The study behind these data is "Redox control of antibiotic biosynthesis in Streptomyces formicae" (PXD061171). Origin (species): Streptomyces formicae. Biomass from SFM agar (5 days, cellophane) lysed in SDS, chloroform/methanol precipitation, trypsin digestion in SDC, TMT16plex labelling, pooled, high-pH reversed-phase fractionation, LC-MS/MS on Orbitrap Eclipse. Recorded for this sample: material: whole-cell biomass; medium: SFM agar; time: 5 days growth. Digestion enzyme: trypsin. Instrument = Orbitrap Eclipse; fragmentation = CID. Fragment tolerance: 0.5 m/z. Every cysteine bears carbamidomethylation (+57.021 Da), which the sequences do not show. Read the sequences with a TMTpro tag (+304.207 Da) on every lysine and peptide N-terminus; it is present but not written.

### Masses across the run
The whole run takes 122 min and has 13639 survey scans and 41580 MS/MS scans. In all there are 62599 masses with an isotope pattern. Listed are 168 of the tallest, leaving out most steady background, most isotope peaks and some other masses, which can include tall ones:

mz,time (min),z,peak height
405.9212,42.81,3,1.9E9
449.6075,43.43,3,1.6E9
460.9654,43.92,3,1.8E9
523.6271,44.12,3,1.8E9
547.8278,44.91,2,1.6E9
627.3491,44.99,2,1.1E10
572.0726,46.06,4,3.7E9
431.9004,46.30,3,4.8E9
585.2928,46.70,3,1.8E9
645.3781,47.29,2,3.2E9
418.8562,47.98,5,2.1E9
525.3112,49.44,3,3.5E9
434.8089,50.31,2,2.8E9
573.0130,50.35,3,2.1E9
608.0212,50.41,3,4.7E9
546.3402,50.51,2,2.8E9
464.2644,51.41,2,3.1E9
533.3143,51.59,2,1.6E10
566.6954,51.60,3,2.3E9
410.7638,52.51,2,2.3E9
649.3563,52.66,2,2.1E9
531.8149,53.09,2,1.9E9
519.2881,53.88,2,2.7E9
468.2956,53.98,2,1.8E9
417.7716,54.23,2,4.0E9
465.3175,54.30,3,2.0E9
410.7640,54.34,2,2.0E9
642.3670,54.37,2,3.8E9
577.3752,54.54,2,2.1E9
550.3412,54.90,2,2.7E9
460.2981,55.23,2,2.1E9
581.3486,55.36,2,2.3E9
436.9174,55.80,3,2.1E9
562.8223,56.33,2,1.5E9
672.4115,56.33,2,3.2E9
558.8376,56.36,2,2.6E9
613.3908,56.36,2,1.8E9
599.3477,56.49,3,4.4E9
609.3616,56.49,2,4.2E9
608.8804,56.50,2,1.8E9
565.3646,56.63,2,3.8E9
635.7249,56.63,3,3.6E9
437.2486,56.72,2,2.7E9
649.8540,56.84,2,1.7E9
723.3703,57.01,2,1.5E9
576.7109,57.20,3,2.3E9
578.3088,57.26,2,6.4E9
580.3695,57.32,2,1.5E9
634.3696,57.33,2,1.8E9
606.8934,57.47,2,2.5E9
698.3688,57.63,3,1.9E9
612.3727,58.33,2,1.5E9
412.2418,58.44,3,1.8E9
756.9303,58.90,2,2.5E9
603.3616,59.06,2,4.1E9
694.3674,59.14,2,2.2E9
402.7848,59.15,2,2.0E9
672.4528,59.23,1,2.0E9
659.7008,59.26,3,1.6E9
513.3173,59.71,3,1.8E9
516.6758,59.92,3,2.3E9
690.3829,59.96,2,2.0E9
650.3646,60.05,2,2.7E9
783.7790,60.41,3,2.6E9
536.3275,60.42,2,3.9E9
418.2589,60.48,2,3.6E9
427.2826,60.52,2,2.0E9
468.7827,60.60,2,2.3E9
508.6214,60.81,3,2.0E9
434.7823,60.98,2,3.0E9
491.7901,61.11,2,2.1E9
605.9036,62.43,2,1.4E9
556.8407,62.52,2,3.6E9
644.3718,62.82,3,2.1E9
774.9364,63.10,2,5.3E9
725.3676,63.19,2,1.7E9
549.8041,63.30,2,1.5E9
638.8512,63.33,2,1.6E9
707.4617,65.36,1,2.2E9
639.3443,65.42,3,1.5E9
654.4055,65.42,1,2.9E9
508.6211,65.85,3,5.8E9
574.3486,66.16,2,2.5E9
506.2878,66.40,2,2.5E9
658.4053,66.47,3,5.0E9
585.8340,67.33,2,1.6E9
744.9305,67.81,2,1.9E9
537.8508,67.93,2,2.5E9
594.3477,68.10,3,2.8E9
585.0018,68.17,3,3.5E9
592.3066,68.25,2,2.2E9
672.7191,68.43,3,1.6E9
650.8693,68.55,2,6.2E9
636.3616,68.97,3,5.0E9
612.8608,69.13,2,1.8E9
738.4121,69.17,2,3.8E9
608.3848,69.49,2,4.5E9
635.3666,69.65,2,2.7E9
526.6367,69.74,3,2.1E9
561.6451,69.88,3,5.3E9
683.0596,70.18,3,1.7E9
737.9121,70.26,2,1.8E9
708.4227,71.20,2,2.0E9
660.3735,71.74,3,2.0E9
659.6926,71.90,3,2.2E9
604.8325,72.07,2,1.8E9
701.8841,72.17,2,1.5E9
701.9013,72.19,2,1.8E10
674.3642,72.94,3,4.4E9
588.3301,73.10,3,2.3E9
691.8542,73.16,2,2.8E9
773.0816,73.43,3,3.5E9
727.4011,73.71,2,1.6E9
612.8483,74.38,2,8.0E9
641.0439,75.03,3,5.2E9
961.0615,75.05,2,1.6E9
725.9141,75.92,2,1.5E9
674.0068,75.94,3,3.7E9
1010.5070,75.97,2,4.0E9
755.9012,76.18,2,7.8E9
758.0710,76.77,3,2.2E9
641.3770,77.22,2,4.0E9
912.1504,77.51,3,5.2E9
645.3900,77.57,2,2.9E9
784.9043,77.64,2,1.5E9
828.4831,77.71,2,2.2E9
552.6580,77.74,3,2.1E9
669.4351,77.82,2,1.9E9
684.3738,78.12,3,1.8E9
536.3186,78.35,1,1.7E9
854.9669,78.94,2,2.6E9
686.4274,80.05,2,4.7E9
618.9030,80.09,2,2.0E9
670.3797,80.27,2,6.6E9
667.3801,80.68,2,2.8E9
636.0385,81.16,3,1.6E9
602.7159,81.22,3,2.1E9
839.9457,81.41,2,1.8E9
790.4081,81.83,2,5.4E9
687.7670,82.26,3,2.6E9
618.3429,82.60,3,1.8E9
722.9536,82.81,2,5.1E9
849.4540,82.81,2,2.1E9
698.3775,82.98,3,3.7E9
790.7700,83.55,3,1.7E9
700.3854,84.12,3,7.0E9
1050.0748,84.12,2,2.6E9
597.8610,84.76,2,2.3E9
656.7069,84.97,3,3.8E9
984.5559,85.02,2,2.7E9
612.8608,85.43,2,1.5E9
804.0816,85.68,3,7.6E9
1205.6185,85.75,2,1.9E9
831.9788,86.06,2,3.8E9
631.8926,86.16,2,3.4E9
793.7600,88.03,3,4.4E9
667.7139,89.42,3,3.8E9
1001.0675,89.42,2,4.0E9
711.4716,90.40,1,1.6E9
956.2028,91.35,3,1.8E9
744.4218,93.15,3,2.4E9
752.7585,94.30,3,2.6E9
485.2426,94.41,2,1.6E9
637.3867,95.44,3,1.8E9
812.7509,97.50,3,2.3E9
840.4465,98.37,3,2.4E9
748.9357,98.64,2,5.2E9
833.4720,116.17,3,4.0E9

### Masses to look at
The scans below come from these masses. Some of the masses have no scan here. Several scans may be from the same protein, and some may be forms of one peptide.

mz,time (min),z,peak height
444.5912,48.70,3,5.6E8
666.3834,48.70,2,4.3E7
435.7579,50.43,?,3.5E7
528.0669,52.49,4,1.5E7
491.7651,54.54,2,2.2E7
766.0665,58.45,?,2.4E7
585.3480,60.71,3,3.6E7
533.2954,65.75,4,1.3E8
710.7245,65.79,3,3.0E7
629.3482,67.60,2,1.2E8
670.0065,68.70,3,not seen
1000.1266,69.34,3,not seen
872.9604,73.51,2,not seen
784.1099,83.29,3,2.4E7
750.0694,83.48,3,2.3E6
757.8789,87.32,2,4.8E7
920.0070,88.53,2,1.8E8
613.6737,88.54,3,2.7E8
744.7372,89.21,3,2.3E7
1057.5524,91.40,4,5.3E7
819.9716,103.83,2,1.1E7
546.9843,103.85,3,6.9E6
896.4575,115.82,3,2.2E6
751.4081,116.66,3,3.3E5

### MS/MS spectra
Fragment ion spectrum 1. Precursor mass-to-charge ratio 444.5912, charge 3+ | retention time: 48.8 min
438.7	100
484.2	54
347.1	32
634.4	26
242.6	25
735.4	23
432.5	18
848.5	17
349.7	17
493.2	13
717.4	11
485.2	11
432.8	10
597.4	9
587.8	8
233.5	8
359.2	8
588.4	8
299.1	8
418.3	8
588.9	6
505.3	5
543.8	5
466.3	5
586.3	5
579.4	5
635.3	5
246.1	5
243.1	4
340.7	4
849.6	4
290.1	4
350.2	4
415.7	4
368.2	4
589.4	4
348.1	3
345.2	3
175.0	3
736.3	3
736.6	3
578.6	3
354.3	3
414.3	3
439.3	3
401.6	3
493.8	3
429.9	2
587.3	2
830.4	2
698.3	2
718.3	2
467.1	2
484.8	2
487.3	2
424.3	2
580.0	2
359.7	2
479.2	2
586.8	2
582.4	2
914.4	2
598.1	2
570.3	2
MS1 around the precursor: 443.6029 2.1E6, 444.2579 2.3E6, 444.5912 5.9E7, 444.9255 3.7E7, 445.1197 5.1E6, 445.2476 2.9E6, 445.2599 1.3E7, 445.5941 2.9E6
Peptide call: ISETLHTAR (confidence 0.99)
Source protein: Putative Adenosine kinase (KY5_2143c, A0A291Q602)
Identified fragments: {"175.0": "y1", "233.5": "y6^3 or y4-H2O^2", "242.6": "y4^2", "246.1": "y2", "299.1": "y5^2", "347.1": "y3", "349.7": "y6^2", "368.2": "b4^2", "414.3": "y7^2", "418.3": "b1", "438.7": "p-H2O^3", "466.3": "y4-H2O", "484.2": "y4", "487.3": "b2-H2O", "493.2": "b6^2", "505.3": "b2", "543.8": "b7^2", "597.4": "y5", "634.4": "b3", "635.3": "b3 M+1", "717.4": "b4-H2O", "718.3": "b4-H2O M+1", "735.4": "b4", "736.3": "b4 M+1", "848.5": "b5", "849.6": "b5 M+1", "914.4": "y8"}

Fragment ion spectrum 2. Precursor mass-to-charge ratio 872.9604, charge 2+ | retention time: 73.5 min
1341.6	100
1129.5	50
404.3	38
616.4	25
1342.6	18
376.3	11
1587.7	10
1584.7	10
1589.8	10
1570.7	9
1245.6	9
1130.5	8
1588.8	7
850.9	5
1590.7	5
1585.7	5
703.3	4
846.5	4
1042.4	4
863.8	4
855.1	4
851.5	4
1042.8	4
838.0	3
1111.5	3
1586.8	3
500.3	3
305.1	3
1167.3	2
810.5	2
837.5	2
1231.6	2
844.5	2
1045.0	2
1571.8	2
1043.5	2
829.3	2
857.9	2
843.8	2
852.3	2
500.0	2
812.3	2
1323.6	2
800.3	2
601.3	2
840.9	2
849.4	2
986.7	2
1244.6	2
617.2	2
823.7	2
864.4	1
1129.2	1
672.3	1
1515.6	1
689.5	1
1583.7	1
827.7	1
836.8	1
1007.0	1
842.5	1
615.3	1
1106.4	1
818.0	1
Peptide call: VPDSPWSATPIDR (confidence 0.99)
Source protein: site-specific DNA-methyltransferase (adenine-specific) (KY5_6035, A0A291QHY2)
Identified fragments: {"376.3": "a1", "404.3": "b1", "500.3": "y4", "616.4": "b3", "617.2": "b3 M+1", "703.3": "b4", "863.8": "p-H2O^2", "1042.4": "y9", "1111.5": "y10-H2O", "1129.5": "y10", "1130.5": "y10 M+1", "1245.6": "b9", "1341.6": "y12", "1570.7": "b12", "1571.8": "b12 M+1"}

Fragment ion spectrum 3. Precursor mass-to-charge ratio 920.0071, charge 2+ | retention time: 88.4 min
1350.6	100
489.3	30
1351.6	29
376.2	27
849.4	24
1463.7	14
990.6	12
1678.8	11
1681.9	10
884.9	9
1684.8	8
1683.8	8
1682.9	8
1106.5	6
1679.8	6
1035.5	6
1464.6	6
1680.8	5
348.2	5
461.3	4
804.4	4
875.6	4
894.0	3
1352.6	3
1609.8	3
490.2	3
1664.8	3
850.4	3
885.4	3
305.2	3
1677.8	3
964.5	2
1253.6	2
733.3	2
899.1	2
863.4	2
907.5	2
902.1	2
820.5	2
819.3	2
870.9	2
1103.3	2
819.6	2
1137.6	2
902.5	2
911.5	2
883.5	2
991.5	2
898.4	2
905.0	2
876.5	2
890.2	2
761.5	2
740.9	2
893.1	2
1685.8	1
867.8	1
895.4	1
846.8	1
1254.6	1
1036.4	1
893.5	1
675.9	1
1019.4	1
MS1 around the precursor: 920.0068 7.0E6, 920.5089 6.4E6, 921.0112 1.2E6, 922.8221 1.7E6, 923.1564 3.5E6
Peptide call: AIPFAADFSQQIAR (confidence 0.99)
Source protein: Putative Adenosine kinase (KY5_2143c, A0A291Q602)
Identified fragments: {"348.2": "a1", "376.2": "b1", "461.3": "a2", "489.3": "b2", "490.2": "b2 M+1", "733.3": "b4", "804.4": "b5", "849.4": "y7", "850.4": "y7 M+1", "875.6": "b6", "876.5": "b6 M+1", "964.5": "y8", "990.6": "b7", "991.5": "b7 M+1", "1035.5": "y9", "1036.4": "y9 M+1", "1106.5": "y10", "1137.6": "b8", "1253.6": "y11", "1254.6": "y11 M+1", "1350.6": "y12", "1351.6": "y12 M+1", "1352.6": "b10", "1463.7": "y13 or b11-NH3", "1664.8": "b13"}

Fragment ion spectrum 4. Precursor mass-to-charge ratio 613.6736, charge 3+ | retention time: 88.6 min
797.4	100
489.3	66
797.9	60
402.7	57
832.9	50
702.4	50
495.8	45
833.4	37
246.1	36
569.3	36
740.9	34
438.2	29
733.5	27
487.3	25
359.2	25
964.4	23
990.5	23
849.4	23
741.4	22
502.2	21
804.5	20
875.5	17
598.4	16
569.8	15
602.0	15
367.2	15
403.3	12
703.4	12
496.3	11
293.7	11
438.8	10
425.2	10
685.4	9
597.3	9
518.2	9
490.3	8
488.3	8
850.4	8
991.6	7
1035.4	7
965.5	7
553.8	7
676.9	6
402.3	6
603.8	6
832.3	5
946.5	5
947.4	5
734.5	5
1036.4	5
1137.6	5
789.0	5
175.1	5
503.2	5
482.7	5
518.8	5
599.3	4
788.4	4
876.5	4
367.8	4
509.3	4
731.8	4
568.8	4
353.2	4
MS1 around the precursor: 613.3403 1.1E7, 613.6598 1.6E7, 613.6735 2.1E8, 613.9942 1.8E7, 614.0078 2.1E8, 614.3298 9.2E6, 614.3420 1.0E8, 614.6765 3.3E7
Same neutral mass as scan 3, in a different charge state and at about the same time. Shared peaks include that scan's b4, b5, b6, b7, b8, y7, y8 and y9.
Peptide call: AIPFAADFSQQIAR (confidence 0.99)
Source protein: Putative Adenosine kinase (KY5_2143c, A0A291Q602)
Identified fragments: {"175.1": "y1", "246.1": "y2", "293.7": "b3^2", "359.2": "y3", "367.2": "b4^2", "402.7": "b5^2", "425.2": "y7^2", "438.2": "b6^2", "482.7": "y8^2", "487.3": "y4", "488.3": "y4 M+1", "489.3": "b2", "490.3": "b2 M+1", "495.8": "b7^2", "509.3": "y9-H2O^2", "518.2": "y9^2", "553.8": "y10^2", "569.3": "b8^2", "597.3": "y5-H2O", "603.8": "b9-H2O^2", "676.9": "b10^2", "685.4": "y6-NH3", "702.4": "y6", "703.4": "y6 M+1", "733.5": "b4", "734.5": "b4 M+1", "740.9": "b11^2", "788.4": "b12-H2O^2", "797.4": "b12^2", "804.5": "b5", "832.9": "b13^2", "849.4": "y7", "850.4": "y7 M+1", "875.5": "b6", "876.5": "b6 M+1", "946.5": "y8-H2O", "964.4": "y8", "965.5": "y8 M+1", "990.5": "b7", "991.6": "b7 M+1", "1035.4": "y9", "1036.4": "y9 M+1", "1137.6": "b8"}

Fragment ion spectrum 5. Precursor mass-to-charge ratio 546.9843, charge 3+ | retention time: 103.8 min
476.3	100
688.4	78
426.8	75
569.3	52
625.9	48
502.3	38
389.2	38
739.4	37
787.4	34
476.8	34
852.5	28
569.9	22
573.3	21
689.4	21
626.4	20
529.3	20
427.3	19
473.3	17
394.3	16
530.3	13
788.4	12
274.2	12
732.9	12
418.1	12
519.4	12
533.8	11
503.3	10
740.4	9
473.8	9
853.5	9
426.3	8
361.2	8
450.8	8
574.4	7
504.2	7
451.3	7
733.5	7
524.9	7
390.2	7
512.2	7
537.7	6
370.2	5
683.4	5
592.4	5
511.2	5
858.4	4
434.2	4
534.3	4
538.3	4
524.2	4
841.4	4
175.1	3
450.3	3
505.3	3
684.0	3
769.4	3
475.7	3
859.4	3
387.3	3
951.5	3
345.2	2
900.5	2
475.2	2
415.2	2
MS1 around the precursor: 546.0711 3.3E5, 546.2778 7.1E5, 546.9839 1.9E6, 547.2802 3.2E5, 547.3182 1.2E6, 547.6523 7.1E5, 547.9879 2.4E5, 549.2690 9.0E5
Peptide call: SLSFLVDALDVR (confidence 0.99)
Source protein: Putative Adenosine kinase (KY5_2143c, A0A291Q602)
Identified fragments: {"175.1": "y1", "274.2": "y2", "389.2": "y3", "390.2": "y3 M+1", "394.3": "y7^2", "426.8": "b5^2", "450.8": "y8^2", "476.3": "b6^2", "502.3": "y4", "503.3": "y4 M+1", "524.2": "y9^2", "533.8": "b7^2", "569.3": "b8^2", "573.3": "y5", "592.4": "b3", "625.9": "b9^2", "683.4": "b10^2", "688.4": "y6", "689.4": "y6 M+1", "732.9": "b11^2", "739.4": "b4", "740.4": "b4 M+1", "769.4": "y7-H2O", "787.4": "y7", "788.4": "y7 M+1", "852.5": "b5", "853.5": "b5 M+1", "900.5": "y8", "951.5": "b6"}

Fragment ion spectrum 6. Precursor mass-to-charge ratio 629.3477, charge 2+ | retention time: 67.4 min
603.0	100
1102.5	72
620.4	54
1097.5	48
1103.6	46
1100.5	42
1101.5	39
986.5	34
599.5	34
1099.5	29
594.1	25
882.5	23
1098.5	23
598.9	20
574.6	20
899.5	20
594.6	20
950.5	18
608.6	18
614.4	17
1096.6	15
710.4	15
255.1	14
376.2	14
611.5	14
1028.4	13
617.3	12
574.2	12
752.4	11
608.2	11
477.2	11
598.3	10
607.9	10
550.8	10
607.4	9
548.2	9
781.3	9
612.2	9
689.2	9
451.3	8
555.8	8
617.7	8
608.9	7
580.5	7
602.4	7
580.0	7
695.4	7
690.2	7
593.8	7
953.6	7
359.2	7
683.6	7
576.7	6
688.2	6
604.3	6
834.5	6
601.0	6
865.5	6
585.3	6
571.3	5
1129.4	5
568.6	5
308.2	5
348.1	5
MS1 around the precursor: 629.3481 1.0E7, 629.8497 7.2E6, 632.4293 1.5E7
Peptide call: ATAFGFSPR (confidence 0.99)
Source protein: UDP-glucose 4-epimerase (KY5_0153c, A0A291Q0G1)
Identified fragments: {"255.1": "y2-NH3", "359.2": "y3", "376.2": "b1", "477.2": "b2", "548.2": "b3", "620.4": "p-H2O^2", "695.4": "b4", "710.4": "y6", "752.4": "b5", "781.3": "y7", "865.5": "y8-NH3", "882.5": "y8", "899.5": "b6", "986.5": "b7"}

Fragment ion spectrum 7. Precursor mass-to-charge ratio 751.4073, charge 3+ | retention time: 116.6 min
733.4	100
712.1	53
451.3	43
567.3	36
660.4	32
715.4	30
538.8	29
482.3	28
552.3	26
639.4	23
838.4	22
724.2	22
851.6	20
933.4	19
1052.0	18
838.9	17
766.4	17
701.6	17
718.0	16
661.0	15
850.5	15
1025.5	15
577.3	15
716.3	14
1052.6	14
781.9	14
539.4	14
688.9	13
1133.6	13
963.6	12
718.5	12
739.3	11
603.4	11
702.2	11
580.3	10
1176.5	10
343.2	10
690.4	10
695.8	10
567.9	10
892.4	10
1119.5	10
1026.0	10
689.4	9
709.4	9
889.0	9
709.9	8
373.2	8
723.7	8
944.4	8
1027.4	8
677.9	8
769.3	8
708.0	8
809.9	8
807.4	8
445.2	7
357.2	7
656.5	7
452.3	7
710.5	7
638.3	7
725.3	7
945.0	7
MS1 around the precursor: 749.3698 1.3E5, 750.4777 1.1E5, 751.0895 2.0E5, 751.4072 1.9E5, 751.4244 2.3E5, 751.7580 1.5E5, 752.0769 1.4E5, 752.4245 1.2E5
Peptide call: FVLGELLGWGDALTEGSAL (confidence 0.90)
Source protein: site-specific DNA-methyltransferase (adenine-specific) (KY5_6035, A0A291QHY2)
Identified fragments: {"567.3": "b8^2", "577.3": "y6", "660.4": "b9^2", "688.9": "b10^2", "690.4": "y7", "781.9": "b12^2", "838.4": "b13^2", "850.5": "b5", "889.0": "b14^2", "933.4": "y10", "944.4": "b15-H2O^2", "963.6": "b6", "1025.5": "b17^2", "1119.5": "y11", "1133.6": "b8", "1176.5": "y12"}

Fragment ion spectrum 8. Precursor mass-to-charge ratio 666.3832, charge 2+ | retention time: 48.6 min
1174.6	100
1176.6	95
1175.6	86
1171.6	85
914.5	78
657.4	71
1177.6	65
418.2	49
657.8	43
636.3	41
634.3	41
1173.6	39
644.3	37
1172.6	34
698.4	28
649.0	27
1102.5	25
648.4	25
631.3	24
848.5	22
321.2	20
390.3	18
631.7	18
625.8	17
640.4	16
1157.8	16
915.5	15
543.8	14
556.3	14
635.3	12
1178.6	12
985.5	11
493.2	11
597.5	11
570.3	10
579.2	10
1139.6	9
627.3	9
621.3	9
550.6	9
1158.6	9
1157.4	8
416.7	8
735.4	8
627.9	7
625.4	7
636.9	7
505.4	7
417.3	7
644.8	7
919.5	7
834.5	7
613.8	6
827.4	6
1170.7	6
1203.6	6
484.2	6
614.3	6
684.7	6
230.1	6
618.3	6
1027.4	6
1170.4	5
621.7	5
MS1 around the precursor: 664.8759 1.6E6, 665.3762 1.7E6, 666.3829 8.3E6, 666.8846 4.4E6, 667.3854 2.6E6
Same neutral mass as scan 1, in a different charge state and at about the same time. Shared peaks include that scan's b3, b4, b5, b6^2, b7^2, y4, y5 and y8.
Peptide call: ISETLHTAR (confidence 0.99)
Source protein: Putative Adenosine kinase (KY5_2143c, A0A291Q602)
Identified fragments: {"390.3": "a1", "418.2": "b1", "484.2": "y4", "493.2": "b6^2", "505.4": "b2", "543.8": "b7^2", "579.2": "y5-H2O or b8^2", "597.5": "y5", "634.3": "b3", "635.3": "b3 M+1", "657.4": "p-H2O^2", "698.4": "y6", "735.4": "b4", "827.4": "y7", "848.5": "b5", "914.5": "y8", "915.5": "y8 M+1", "985.5": "b6", "1139.6": "b8-H2O", "1157.8": "b8", "1158.6": "b8 M+1"}

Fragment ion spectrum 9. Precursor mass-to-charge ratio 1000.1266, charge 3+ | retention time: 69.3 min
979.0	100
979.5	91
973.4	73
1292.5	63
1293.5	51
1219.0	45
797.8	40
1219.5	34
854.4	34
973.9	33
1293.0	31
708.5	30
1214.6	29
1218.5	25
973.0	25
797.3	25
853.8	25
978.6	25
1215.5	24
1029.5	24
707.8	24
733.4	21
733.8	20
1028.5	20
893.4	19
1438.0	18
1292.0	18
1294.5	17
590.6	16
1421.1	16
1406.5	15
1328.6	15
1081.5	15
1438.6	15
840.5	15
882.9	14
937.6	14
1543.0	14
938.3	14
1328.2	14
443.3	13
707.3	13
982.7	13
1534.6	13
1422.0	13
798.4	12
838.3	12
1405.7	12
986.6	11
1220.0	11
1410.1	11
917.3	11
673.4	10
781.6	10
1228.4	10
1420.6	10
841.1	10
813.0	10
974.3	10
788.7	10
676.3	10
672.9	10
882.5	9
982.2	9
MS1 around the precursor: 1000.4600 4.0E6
Peptide call: FVCTTDADHNQIGSFYTGAM[Oxidation]SEAR (confidence 0.90)
Source protein: Putative Adenosine kinase (KY5_2143c, A0A291Q602)
Identified fragments: {"676.3": "b9^2", "733.4": "b10^2", "797.8": "b11^2", "838.3": "y8", "854.4": "b12^2", "882.9": "b13^2", "893.4": "y16^2", "1028.5": "b6", "1081.5": "b7-H2O or b16^2", "1214.6": "b8", "1215.5": "b8 M+1", "1218.5": "y11-NH3", "1292.5": "y12", "1405.7": "y13"}

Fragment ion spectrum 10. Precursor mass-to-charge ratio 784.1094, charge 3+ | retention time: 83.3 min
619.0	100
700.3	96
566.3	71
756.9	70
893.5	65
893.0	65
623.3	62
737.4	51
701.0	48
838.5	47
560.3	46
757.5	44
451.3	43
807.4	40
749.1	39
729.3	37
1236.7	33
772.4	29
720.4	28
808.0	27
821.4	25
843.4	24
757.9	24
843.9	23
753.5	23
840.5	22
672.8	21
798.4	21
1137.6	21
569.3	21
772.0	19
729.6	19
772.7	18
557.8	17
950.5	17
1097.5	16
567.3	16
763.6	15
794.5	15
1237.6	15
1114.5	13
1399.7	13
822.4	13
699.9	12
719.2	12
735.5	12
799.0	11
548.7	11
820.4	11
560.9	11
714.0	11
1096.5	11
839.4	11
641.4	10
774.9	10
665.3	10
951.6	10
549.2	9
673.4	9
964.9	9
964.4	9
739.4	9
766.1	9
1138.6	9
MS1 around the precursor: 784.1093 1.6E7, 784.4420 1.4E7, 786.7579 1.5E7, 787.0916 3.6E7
Peptide call: VYSVSPTVVYLTNGDK (confidence 0.99)
Source protein: Pyrrolo-quinoline quinone repeat domain-containing protein (KY5_3346c, A0A291QA89)
Identified fragments: {"451.3": "y1", "557.8": "y7^2", "560.3": "b8-H2O^2", "566.3": "y2", "569.3": "b8^2", "619.0": "b9^2", "623.3": "y3", "700.3": "b10^2", "735.5": "b4-H2O", "737.4": "y4", "753.5": "b4", "756.9": "b11^2", "798.4": "b12-H2O^2", "807.4": "b12^2", "820.4": "y5-H2O", "821.4": "y5-NH3", "838.5": "y5", "839.4": "y5 M+1", "840.5": "b5", "893.0": "b14^2 or y14^2", "950.5": "b15^2", "951.6": "y6", "1114.5": "y7", "1137.6": "b8", "1138.6": "b8 M+1", "1236.7": "b9", "1237.6": "b9 M+1", "1399.7": "b10"}

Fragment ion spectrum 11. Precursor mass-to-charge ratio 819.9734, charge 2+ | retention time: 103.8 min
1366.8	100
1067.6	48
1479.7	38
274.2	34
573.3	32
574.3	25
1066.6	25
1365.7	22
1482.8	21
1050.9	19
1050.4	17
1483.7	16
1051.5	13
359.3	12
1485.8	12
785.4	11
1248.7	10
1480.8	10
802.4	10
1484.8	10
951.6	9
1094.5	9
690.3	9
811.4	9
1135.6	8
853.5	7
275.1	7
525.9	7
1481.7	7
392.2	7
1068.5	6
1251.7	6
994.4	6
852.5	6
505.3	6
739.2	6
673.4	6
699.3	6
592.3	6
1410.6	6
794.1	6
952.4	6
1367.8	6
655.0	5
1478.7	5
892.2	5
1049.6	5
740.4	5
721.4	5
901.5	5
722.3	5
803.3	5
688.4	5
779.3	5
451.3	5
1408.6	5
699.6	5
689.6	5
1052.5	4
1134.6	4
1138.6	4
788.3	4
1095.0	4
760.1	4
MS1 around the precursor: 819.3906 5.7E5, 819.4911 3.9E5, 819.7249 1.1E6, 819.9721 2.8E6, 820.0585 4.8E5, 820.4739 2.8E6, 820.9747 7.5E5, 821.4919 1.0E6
The same neutral mass as scan 5, at another charge and at about the same time. Recurring here: scan 5's b3, b5, b6, y2, y5 and y6.
Peptide call: SLSFLVDALDVR (confidence 0.99)
Source protein: Putative Adenosine kinase (KY5_2143c, A0A291Q602)
Identified fragments: {"274.2": "y2", "392.2": "b1", "505.3": "b2", "573.3": "y5", "592.3": "b3", "688.4": "y6", "721.4": "b4-H2O", "852.5": "b5", "951.6": "b6", "952.4": "b6 M+1", "1049.6": "b7-NH3", "1066.6": "b7", "1134.6": "y10", "1365.7": "b10"}

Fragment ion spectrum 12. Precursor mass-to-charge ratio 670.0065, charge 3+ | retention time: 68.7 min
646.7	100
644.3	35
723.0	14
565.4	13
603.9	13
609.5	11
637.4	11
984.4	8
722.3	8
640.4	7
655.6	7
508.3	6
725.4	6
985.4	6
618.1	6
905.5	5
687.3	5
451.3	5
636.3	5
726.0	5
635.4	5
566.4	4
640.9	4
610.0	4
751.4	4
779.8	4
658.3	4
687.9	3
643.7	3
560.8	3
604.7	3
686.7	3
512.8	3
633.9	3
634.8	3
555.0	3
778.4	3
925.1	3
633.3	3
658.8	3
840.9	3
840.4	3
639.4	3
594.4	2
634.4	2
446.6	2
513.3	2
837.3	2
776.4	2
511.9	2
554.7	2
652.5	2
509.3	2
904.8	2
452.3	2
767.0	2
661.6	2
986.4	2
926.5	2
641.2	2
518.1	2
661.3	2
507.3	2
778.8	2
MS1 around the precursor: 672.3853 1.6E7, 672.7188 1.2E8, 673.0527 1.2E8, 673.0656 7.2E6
Peptide call: DEGACFPSGFAGGK (confidence 0.90)
Source protein: Pyrrolo-quinoline quinone repeat domain-containing protein (KY5_3346c, A0A291QA89)
Identified fragments: {"451.3": "y1", "452.3": "y1 M+1", "508.3": "y2", "509.3": "y2 M+1", "512.8": "y8^2", "565.4": "y3", "566.4": "y3 M+1", "636.3": "y4", "837.3": "b5", "840.4": "y6", "984.4": "b6", "985.4": "b6 M+1"}

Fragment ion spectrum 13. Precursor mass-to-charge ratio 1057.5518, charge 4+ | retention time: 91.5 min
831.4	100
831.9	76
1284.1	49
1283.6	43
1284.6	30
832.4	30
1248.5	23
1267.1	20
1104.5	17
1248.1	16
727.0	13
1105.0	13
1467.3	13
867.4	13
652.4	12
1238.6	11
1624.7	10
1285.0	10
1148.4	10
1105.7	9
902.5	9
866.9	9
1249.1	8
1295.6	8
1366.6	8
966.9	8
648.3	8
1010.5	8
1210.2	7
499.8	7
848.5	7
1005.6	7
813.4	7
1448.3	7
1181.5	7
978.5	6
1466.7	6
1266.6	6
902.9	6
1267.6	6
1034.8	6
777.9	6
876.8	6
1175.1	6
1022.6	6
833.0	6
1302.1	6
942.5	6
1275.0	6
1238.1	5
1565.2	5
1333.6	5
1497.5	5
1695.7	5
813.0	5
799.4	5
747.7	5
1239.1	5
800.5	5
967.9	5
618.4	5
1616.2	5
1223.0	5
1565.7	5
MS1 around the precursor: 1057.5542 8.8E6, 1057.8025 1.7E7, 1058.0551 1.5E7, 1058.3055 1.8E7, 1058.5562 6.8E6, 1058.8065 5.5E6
Peptide call: FLYASTCSVYGAAGGGELVSEAAPLRPVTPYAESK (confidence 0.90)
Source protein: UDP-glucose 4-epimerase (KY5_0153c, A0A291Q0G1)
Identified fragments: {"499.8": "y6^2", "648.3": "y9^2", "799.4": "b4", "831.4": "y12^2", "867.4": "y13^2", "902.5": "y14^2", "966.9": "y15^2", "1104.5": "b19^2", "1148.4": "b20^2", "1238.6": "y21^2", "1248.5": "b22^2", "1267.1": "y22^2", "1284.1": "b23^2", "1295.6": "y9", "1333.6": "b9", "1366.6": "y25^2", "1466.7": "b26^2", "1497.5": "y27^2", "1624.7": "b12", "1695.7": "b13"}

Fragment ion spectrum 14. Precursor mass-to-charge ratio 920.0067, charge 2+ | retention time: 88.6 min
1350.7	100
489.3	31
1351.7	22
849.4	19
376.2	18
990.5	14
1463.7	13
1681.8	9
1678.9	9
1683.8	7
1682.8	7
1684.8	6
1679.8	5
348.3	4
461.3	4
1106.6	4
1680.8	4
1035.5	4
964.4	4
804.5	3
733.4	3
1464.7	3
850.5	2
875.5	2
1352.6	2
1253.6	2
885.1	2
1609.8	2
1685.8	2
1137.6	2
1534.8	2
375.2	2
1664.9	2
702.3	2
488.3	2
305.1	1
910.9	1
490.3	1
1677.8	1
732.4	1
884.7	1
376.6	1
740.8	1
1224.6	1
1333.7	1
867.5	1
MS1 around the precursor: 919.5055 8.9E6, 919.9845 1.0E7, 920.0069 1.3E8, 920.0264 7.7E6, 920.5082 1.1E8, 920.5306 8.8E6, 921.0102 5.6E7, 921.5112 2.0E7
Same neutral mass as scan 4, at another charge and at about the same time. The peaks in common include that scan's b5, b6, b7, b8, y6, y7, y8 and y9.
Peptide call: AIPFAADFSQQIAR (confidence 0.99)
Source protein: Putative Adenosine kinase (KY5_2143c, A0A291Q602)
Identified fragments: {"348.3": "a1", "376.2": "b1", "461.3": "a2", "489.3": "b2", "490.3": "b2 M+1", "702.3": "y6", "733.4": "b4", "804.5": "b5", "849.4": "y7", "850.5": "y7 M+1", "875.5": "b6", "964.4": "y8", "990.5": "b7", "1035.5": "y9", "1106.6": "y10", "1137.6": "b8", "1224.6": "b9", "1253.6": "y11", "1350.7": "y12", "1351.7": "y12 M+1", "1463.7": "y13", "1464.7": "y13 M+1", "1664.9": "b13"}

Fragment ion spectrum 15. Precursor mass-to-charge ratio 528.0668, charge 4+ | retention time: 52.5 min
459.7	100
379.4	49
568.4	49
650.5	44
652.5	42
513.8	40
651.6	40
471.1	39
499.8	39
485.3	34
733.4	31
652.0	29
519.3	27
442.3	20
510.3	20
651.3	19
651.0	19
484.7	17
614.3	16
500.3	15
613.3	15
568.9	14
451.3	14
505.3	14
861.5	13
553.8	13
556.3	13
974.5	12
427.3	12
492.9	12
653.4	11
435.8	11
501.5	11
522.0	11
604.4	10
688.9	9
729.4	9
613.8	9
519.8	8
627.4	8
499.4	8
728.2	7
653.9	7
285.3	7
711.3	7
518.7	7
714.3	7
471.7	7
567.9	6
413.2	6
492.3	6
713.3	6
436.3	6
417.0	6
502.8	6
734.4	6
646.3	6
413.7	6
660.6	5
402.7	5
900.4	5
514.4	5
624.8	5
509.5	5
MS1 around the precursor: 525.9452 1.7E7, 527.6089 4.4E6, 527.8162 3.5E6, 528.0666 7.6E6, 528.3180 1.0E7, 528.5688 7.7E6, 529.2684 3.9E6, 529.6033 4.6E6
Peptide call: AEVEAGLHDKK (confidence 0.99)
Source protein: site-specific DNA-methyltransferase (adenine-specific) (KY5_6035, A0A291QHY2)
Identified fragments: {"402.7": "b5^2", "442.3": "y2^2", "451.3": "y1", "459.7": "y7^3", "499.8": "y3^2", "505.3": "b2", "553.8": "b10^3", "556.3": "b8^2", "568.4": "y4^2", "604.4": "b3", "613.8": "b9^2", "624.8": "y5^2", "688.9": "y7^2", "733.4": "b4", "734.4": "b4 M+1", "861.5": "b6", "974.5": "b7"}

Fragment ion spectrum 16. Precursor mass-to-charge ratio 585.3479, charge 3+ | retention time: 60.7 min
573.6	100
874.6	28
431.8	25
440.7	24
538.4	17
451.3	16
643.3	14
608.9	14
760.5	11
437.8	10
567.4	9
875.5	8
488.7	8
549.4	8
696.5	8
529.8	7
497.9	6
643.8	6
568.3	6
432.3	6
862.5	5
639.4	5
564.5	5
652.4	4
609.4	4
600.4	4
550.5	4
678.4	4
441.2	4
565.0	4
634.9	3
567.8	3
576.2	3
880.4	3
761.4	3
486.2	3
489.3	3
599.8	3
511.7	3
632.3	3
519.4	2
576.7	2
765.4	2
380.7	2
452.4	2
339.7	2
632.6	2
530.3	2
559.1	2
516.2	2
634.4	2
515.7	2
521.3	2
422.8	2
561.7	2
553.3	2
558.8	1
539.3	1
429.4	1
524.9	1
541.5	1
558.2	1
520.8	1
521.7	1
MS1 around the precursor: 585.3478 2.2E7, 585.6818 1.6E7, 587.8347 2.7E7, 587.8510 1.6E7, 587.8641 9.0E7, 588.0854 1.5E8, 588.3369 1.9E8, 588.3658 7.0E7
Peptide call: TLLQNPSGTSK (confidence 0.99)
Source protein: Pyrrolo-quinoline quinone repeat domain-containing protein (KY5_3346c, A0A291QA89)
Identified fragments: {"431.8": "y6-H2O^2", "437.8": "b5^2", "440.7": "y6^2", "451.3": "y1", "452.4": "y1 M+1", "488.7": "y7-H2O^2", "497.9": "y7^2", "519.4": "b2", "529.8": "b7^2", "538.4": "y2", "539.3": "y2 M+1", "549.4": "b8-H2O^2", "608.9": "b9^2", "632.6": "b3", "639.4": "y3", "643.3": "b10-H2O^2", "652.4": "b10^2", "678.4": "y4-H2O", "696.5": "y4", "760.5": "b4", "761.4": "b4 M+1", "874.6": "b5", "875.5": "b5 M+1", "880.4": "y6"}

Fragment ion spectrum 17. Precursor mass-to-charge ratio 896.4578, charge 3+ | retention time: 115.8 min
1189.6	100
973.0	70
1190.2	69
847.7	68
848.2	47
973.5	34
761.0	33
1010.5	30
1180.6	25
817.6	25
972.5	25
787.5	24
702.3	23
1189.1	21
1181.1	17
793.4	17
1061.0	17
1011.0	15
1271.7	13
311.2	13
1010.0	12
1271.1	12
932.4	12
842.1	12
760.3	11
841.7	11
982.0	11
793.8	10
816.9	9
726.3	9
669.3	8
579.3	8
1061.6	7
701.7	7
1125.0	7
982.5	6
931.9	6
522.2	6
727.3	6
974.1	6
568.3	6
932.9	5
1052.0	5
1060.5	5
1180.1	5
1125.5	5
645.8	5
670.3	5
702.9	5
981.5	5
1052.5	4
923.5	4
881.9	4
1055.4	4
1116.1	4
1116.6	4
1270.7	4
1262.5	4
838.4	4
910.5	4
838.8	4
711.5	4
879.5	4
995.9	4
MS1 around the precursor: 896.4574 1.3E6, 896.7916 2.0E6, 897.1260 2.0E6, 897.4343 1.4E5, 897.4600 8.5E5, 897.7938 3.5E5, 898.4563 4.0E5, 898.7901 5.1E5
Peptide call: AAQVGCMLATLVIETVGTQEYE (confidence 0.60)
Source protein: Putative Adenosine kinase (KY5_2143c, A0A291Q602), if the peptide is right
Identified fragments: {"311.2": "y2", "568.3": "y4", "669.3": "y5", "726.3": "y6", "760.3": "b12^2", "816.9": "b13^2", "932.4": "b15^2", "972.5": "b16-H2O^2", "982.0": "b16^2", "1010.5": "b17^2", "1055.4": "y9", "1061.0": "b18^2", "1180.1": "b20-H2O^2", "1189.1": "b20^2", "1271.1": "b21^2"}

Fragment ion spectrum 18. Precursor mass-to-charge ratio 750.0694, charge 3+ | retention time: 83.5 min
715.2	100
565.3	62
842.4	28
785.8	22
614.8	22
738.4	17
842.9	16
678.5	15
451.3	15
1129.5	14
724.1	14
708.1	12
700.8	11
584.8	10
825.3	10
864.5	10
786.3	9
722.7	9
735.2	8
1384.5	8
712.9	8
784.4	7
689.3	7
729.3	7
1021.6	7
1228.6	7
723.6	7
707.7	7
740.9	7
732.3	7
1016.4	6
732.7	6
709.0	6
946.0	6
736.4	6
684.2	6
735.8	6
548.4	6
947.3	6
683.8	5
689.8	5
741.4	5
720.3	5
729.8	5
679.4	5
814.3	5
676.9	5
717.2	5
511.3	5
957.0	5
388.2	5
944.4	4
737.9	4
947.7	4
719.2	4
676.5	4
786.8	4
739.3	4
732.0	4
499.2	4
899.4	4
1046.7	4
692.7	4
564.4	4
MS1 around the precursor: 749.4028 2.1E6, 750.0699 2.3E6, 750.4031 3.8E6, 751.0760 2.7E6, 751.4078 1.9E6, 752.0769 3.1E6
Peptide call: GM[Oxidation]TQSPVFSEWINK (confidence 0.99)
Source protein: Phage tail protein (KY5_5460c, A0A291QFY7)
Identified fragments: {"451.3": "y1", "511.3": "b7^2", "548.4": "y2-NH3", "565.3": "y2", "584.8": "b8^2", "614.8": "y7^2", "678.5": "y3", "679.4": "y3 M+1", "720.3": "b4-H2O", "738.4": "b4", "739.3": "b4 M+1", "785.8": "b11^2", "825.3": "b5", "842.4": "b12^2", "864.5": "y4", "899.4": "b13^2", "1021.6": "b7", "1384.5": "b10"}

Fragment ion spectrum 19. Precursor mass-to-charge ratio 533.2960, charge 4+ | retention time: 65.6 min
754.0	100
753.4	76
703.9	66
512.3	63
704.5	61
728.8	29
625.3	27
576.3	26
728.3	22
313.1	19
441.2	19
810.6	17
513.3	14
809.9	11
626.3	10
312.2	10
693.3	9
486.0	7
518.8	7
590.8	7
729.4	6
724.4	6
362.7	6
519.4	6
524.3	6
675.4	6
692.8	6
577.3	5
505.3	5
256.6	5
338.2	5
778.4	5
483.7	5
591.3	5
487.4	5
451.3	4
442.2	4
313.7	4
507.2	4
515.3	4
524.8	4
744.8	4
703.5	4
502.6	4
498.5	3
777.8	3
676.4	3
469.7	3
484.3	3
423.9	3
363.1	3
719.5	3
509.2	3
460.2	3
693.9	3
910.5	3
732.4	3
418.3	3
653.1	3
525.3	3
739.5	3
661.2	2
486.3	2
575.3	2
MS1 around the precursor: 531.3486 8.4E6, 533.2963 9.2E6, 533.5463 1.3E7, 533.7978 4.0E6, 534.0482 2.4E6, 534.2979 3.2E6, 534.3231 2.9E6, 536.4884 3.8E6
Peptide call: LSAVADRYPEVIAEHR (confidence 0.99)
Source protein: Acetylornithine aminotransferase (KY5_0298c, A0A291Q1E7)
Identified fragments: {"312.2": "y2", "313.1": "y5^2", "418.3": "b1", "441.2": "y3", "442.2": "y3 M+1", "487.4": "b2-H2O", "505.3": "b2", "512.3": "y4", "513.3": "y4 M+1", "576.3": "b3", "577.3": "b3 M+1", "590.8": "b8^2", "625.3": "y5", "626.3": "y5 M+1", "675.4": "b4", "676.4": "b4 M+1", "693.3": "y11^2", "703.9": "b10^2", "724.4": "y6", "728.8": "y12^2", "753.4": "b11^2", "809.9": "b12^2"}

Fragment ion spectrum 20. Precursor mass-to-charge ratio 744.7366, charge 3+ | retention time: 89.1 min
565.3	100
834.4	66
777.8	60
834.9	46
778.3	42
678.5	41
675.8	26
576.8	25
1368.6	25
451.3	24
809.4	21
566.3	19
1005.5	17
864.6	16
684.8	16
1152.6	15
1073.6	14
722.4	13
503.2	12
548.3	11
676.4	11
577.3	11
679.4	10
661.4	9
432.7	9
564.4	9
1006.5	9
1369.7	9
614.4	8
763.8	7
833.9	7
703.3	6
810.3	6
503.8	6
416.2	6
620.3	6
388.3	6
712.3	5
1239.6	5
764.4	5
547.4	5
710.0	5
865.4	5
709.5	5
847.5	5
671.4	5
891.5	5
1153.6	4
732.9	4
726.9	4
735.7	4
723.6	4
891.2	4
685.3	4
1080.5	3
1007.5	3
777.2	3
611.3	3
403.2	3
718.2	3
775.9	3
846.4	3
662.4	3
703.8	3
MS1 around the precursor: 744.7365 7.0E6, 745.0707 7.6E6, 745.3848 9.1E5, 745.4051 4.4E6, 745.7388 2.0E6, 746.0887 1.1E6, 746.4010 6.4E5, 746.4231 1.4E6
Relative to scan 18, the neutral mass is about 16.00 Da lighter. The peaks in common include that scan's y1, y2, y3, y4 and y7^2. Moved by the same mass, divided by the ion's charge: scan 18's b4 to 722.4, b5 to 809.4, b7 to 1005.5, b7^2 to 503.2, b8^2 to 576.8.
Peptide call: GMTQSPVFSEWINK (confidence 0.99)
Source protein: Phage tail protein (KY5_5460c, A0A291QFY7)
Identified fragments: {"432.7": "y4^2", "451.3": "y1", "503.2": "b7^2", "547.4": "y2-H2O", "548.3": "y2-NH3", "565.3": "y2", "576.8": "b8^2", "611.3": "b9-H2O^2", "614.4": "y7^2", "620.3": "b9^2", "661.4": "y3-NH3", "662.4": "y3-NH3 M+1", "675.8": "b10-H2O^2", "678.5": "y3", "679.4": "y3 M+1", "684.8": "b10^2", "712.3": "y9^2", "722.4": "b4", "723.6": "b4 M+1", "777.8": "b11^2", "809.4": "b5", "810.3": "b5 M+1", "834.4": "b12^2", "847.5": "y4-NH3", "864.6": "y4", "865.4": "y4 M+1", "891.5": "b13^2", "1005.5": "b7", "1006.5": "b7 M+1", "1080.5": "y6", "1152.6": "b8", "1153.6": "b8 M+1", "1239.6": "b9", "1368.6": "b10", "1369.7": "b10 M+1"}

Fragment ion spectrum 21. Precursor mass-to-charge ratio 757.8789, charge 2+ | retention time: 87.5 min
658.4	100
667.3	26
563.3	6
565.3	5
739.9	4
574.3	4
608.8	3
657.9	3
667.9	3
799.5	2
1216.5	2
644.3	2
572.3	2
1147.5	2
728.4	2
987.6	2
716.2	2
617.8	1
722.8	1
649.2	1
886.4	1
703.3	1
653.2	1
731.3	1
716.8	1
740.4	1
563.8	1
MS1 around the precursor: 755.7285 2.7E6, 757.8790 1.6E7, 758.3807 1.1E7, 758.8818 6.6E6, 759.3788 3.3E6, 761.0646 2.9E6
Peptide call: FLYASTCSVY (confidence 0.90)
Source protein: UDP-glucose 4-epimerase (KY5_0153c, A0A291Q0G1)
Identified fragments: {"565.3": "b2", "667.3": "b9^2", "799.5": "b4", "1216.5": "b8-H2O"}

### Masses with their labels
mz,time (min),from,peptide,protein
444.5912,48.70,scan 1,ISETLHTAR,Putative Adenosine kinase (A0A291Q602)
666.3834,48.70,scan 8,ISETLHTAR,Putative Adenosine kinase (A0A291Q602)
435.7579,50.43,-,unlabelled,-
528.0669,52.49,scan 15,AEVEAGLHDKK,site-specific DNA-methyltransferase (adenine-specific) (A0A291QHY2)
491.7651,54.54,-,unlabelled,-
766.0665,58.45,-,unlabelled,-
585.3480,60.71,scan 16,TLLQNPSGTSK,Pyrrolo-quinoline quinone repeat domain-containing protein (A0A291QA89)
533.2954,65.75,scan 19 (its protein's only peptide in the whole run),LSAVADRYPEVIAEHR,Acetylornithine aminotransferase (A0A291Q1E7) (rests on one peptide)
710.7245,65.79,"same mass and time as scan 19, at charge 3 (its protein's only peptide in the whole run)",LSAVADRYPEVIAEHR,Acetylornithine aminotransferase (A0A291Q1E7) (rests on one peptide)
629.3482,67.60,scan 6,ATAFGFSPR,UDP-glucose 4-epimerase (A0A291Q0G1)
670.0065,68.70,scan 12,DEGACFPSGFAGGK,Pyrrolo-quinoline quinone repeat domain-containing protein (A0A291QA89)
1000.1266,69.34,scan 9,FVCTTDADHNQIGSFYTGAM[Oxidation]SEAR,Putative Adenosine kinase (A0A291Q602)
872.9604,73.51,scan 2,VPDSPWSATPIDR,site-specific DNA-methyltransferase (adenine-specific) (A0A291QHY2)
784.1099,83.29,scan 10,VYSVSPTVVYLTNGDK,Pyrrolo-quinoline quinone repeat domain-containing protein (A0A291QA89)
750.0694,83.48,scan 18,GM[Oxidation]TQSPVFSEWINK,Phage tail protein (A0A291QFY7)
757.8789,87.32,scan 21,FLYASTCSVY,UDP-glucose 4-epimerase (A0A291Q0G1)
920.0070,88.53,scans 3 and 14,AIPFAADFSQQIAR,Putative Adenosine kinase (A0A291Q602)
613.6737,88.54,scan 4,AIPFAADFSQQIAR,Putative Adenosine kinase (A0A291Q602)
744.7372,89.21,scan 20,GMTQSPVFSEWINK,Phage tail protein (A0A291QFY7)
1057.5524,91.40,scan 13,FLYASTCSVYGAAGGGELVSEAAPLRPVTPYAESK,UDP-glucose 4-epimerase (A0A291Q0G1)
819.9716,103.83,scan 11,SLSFLVDALDVR,Putative Adenosine kinase (A0A291Q602)
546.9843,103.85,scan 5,SLSFLVDALDVR,Putative Adenosine kinase (A0A291Q602)
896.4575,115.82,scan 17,AAQVGCMLATLVIETVGTQEYE (uncertain),"Putative Adenosine kinase (A0A291Q602), if the peptide is right"
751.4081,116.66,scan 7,FVLGELLGWGDALTEGSAL,site-specific DNA-methyltransferase (adenine-specific) (A0A291QHY2)

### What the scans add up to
- Scans 1, 3, 4, 5, 8, 9, 11 and 14: 4 peptides of Putative Adenosine kinase (KY5_2143c, A0A291Q602). These scans cover residues 34-45, 93-125 and 163-176 of its 324 residues. Scan 17 may belong here too.
- Scans 2, 7 and 15: 3 peptides of site-specific DNA-methyltransferase (adenine-specific) (KY5_6035, A0A291QHY2). These scans cover residues 86-104, 167-179 and 1376-1386 of its 1407 residues.
- Scans 6, 13 and 21: 3 peptides of UDP-glucose 4-epimerase (KY5_0153c, A0A291Q0G1). These scans cover residues 110-144 and 167-175 of its 340 residues.
- Scans 10, 12 and 16: 3 peptides of Pyrrolo-quinoline quinone repeat domain-containing protein (KY5_3346c, A0A291QA89). These scans cover residues 349-362, 406-421 and 544-554 of its 593 residues.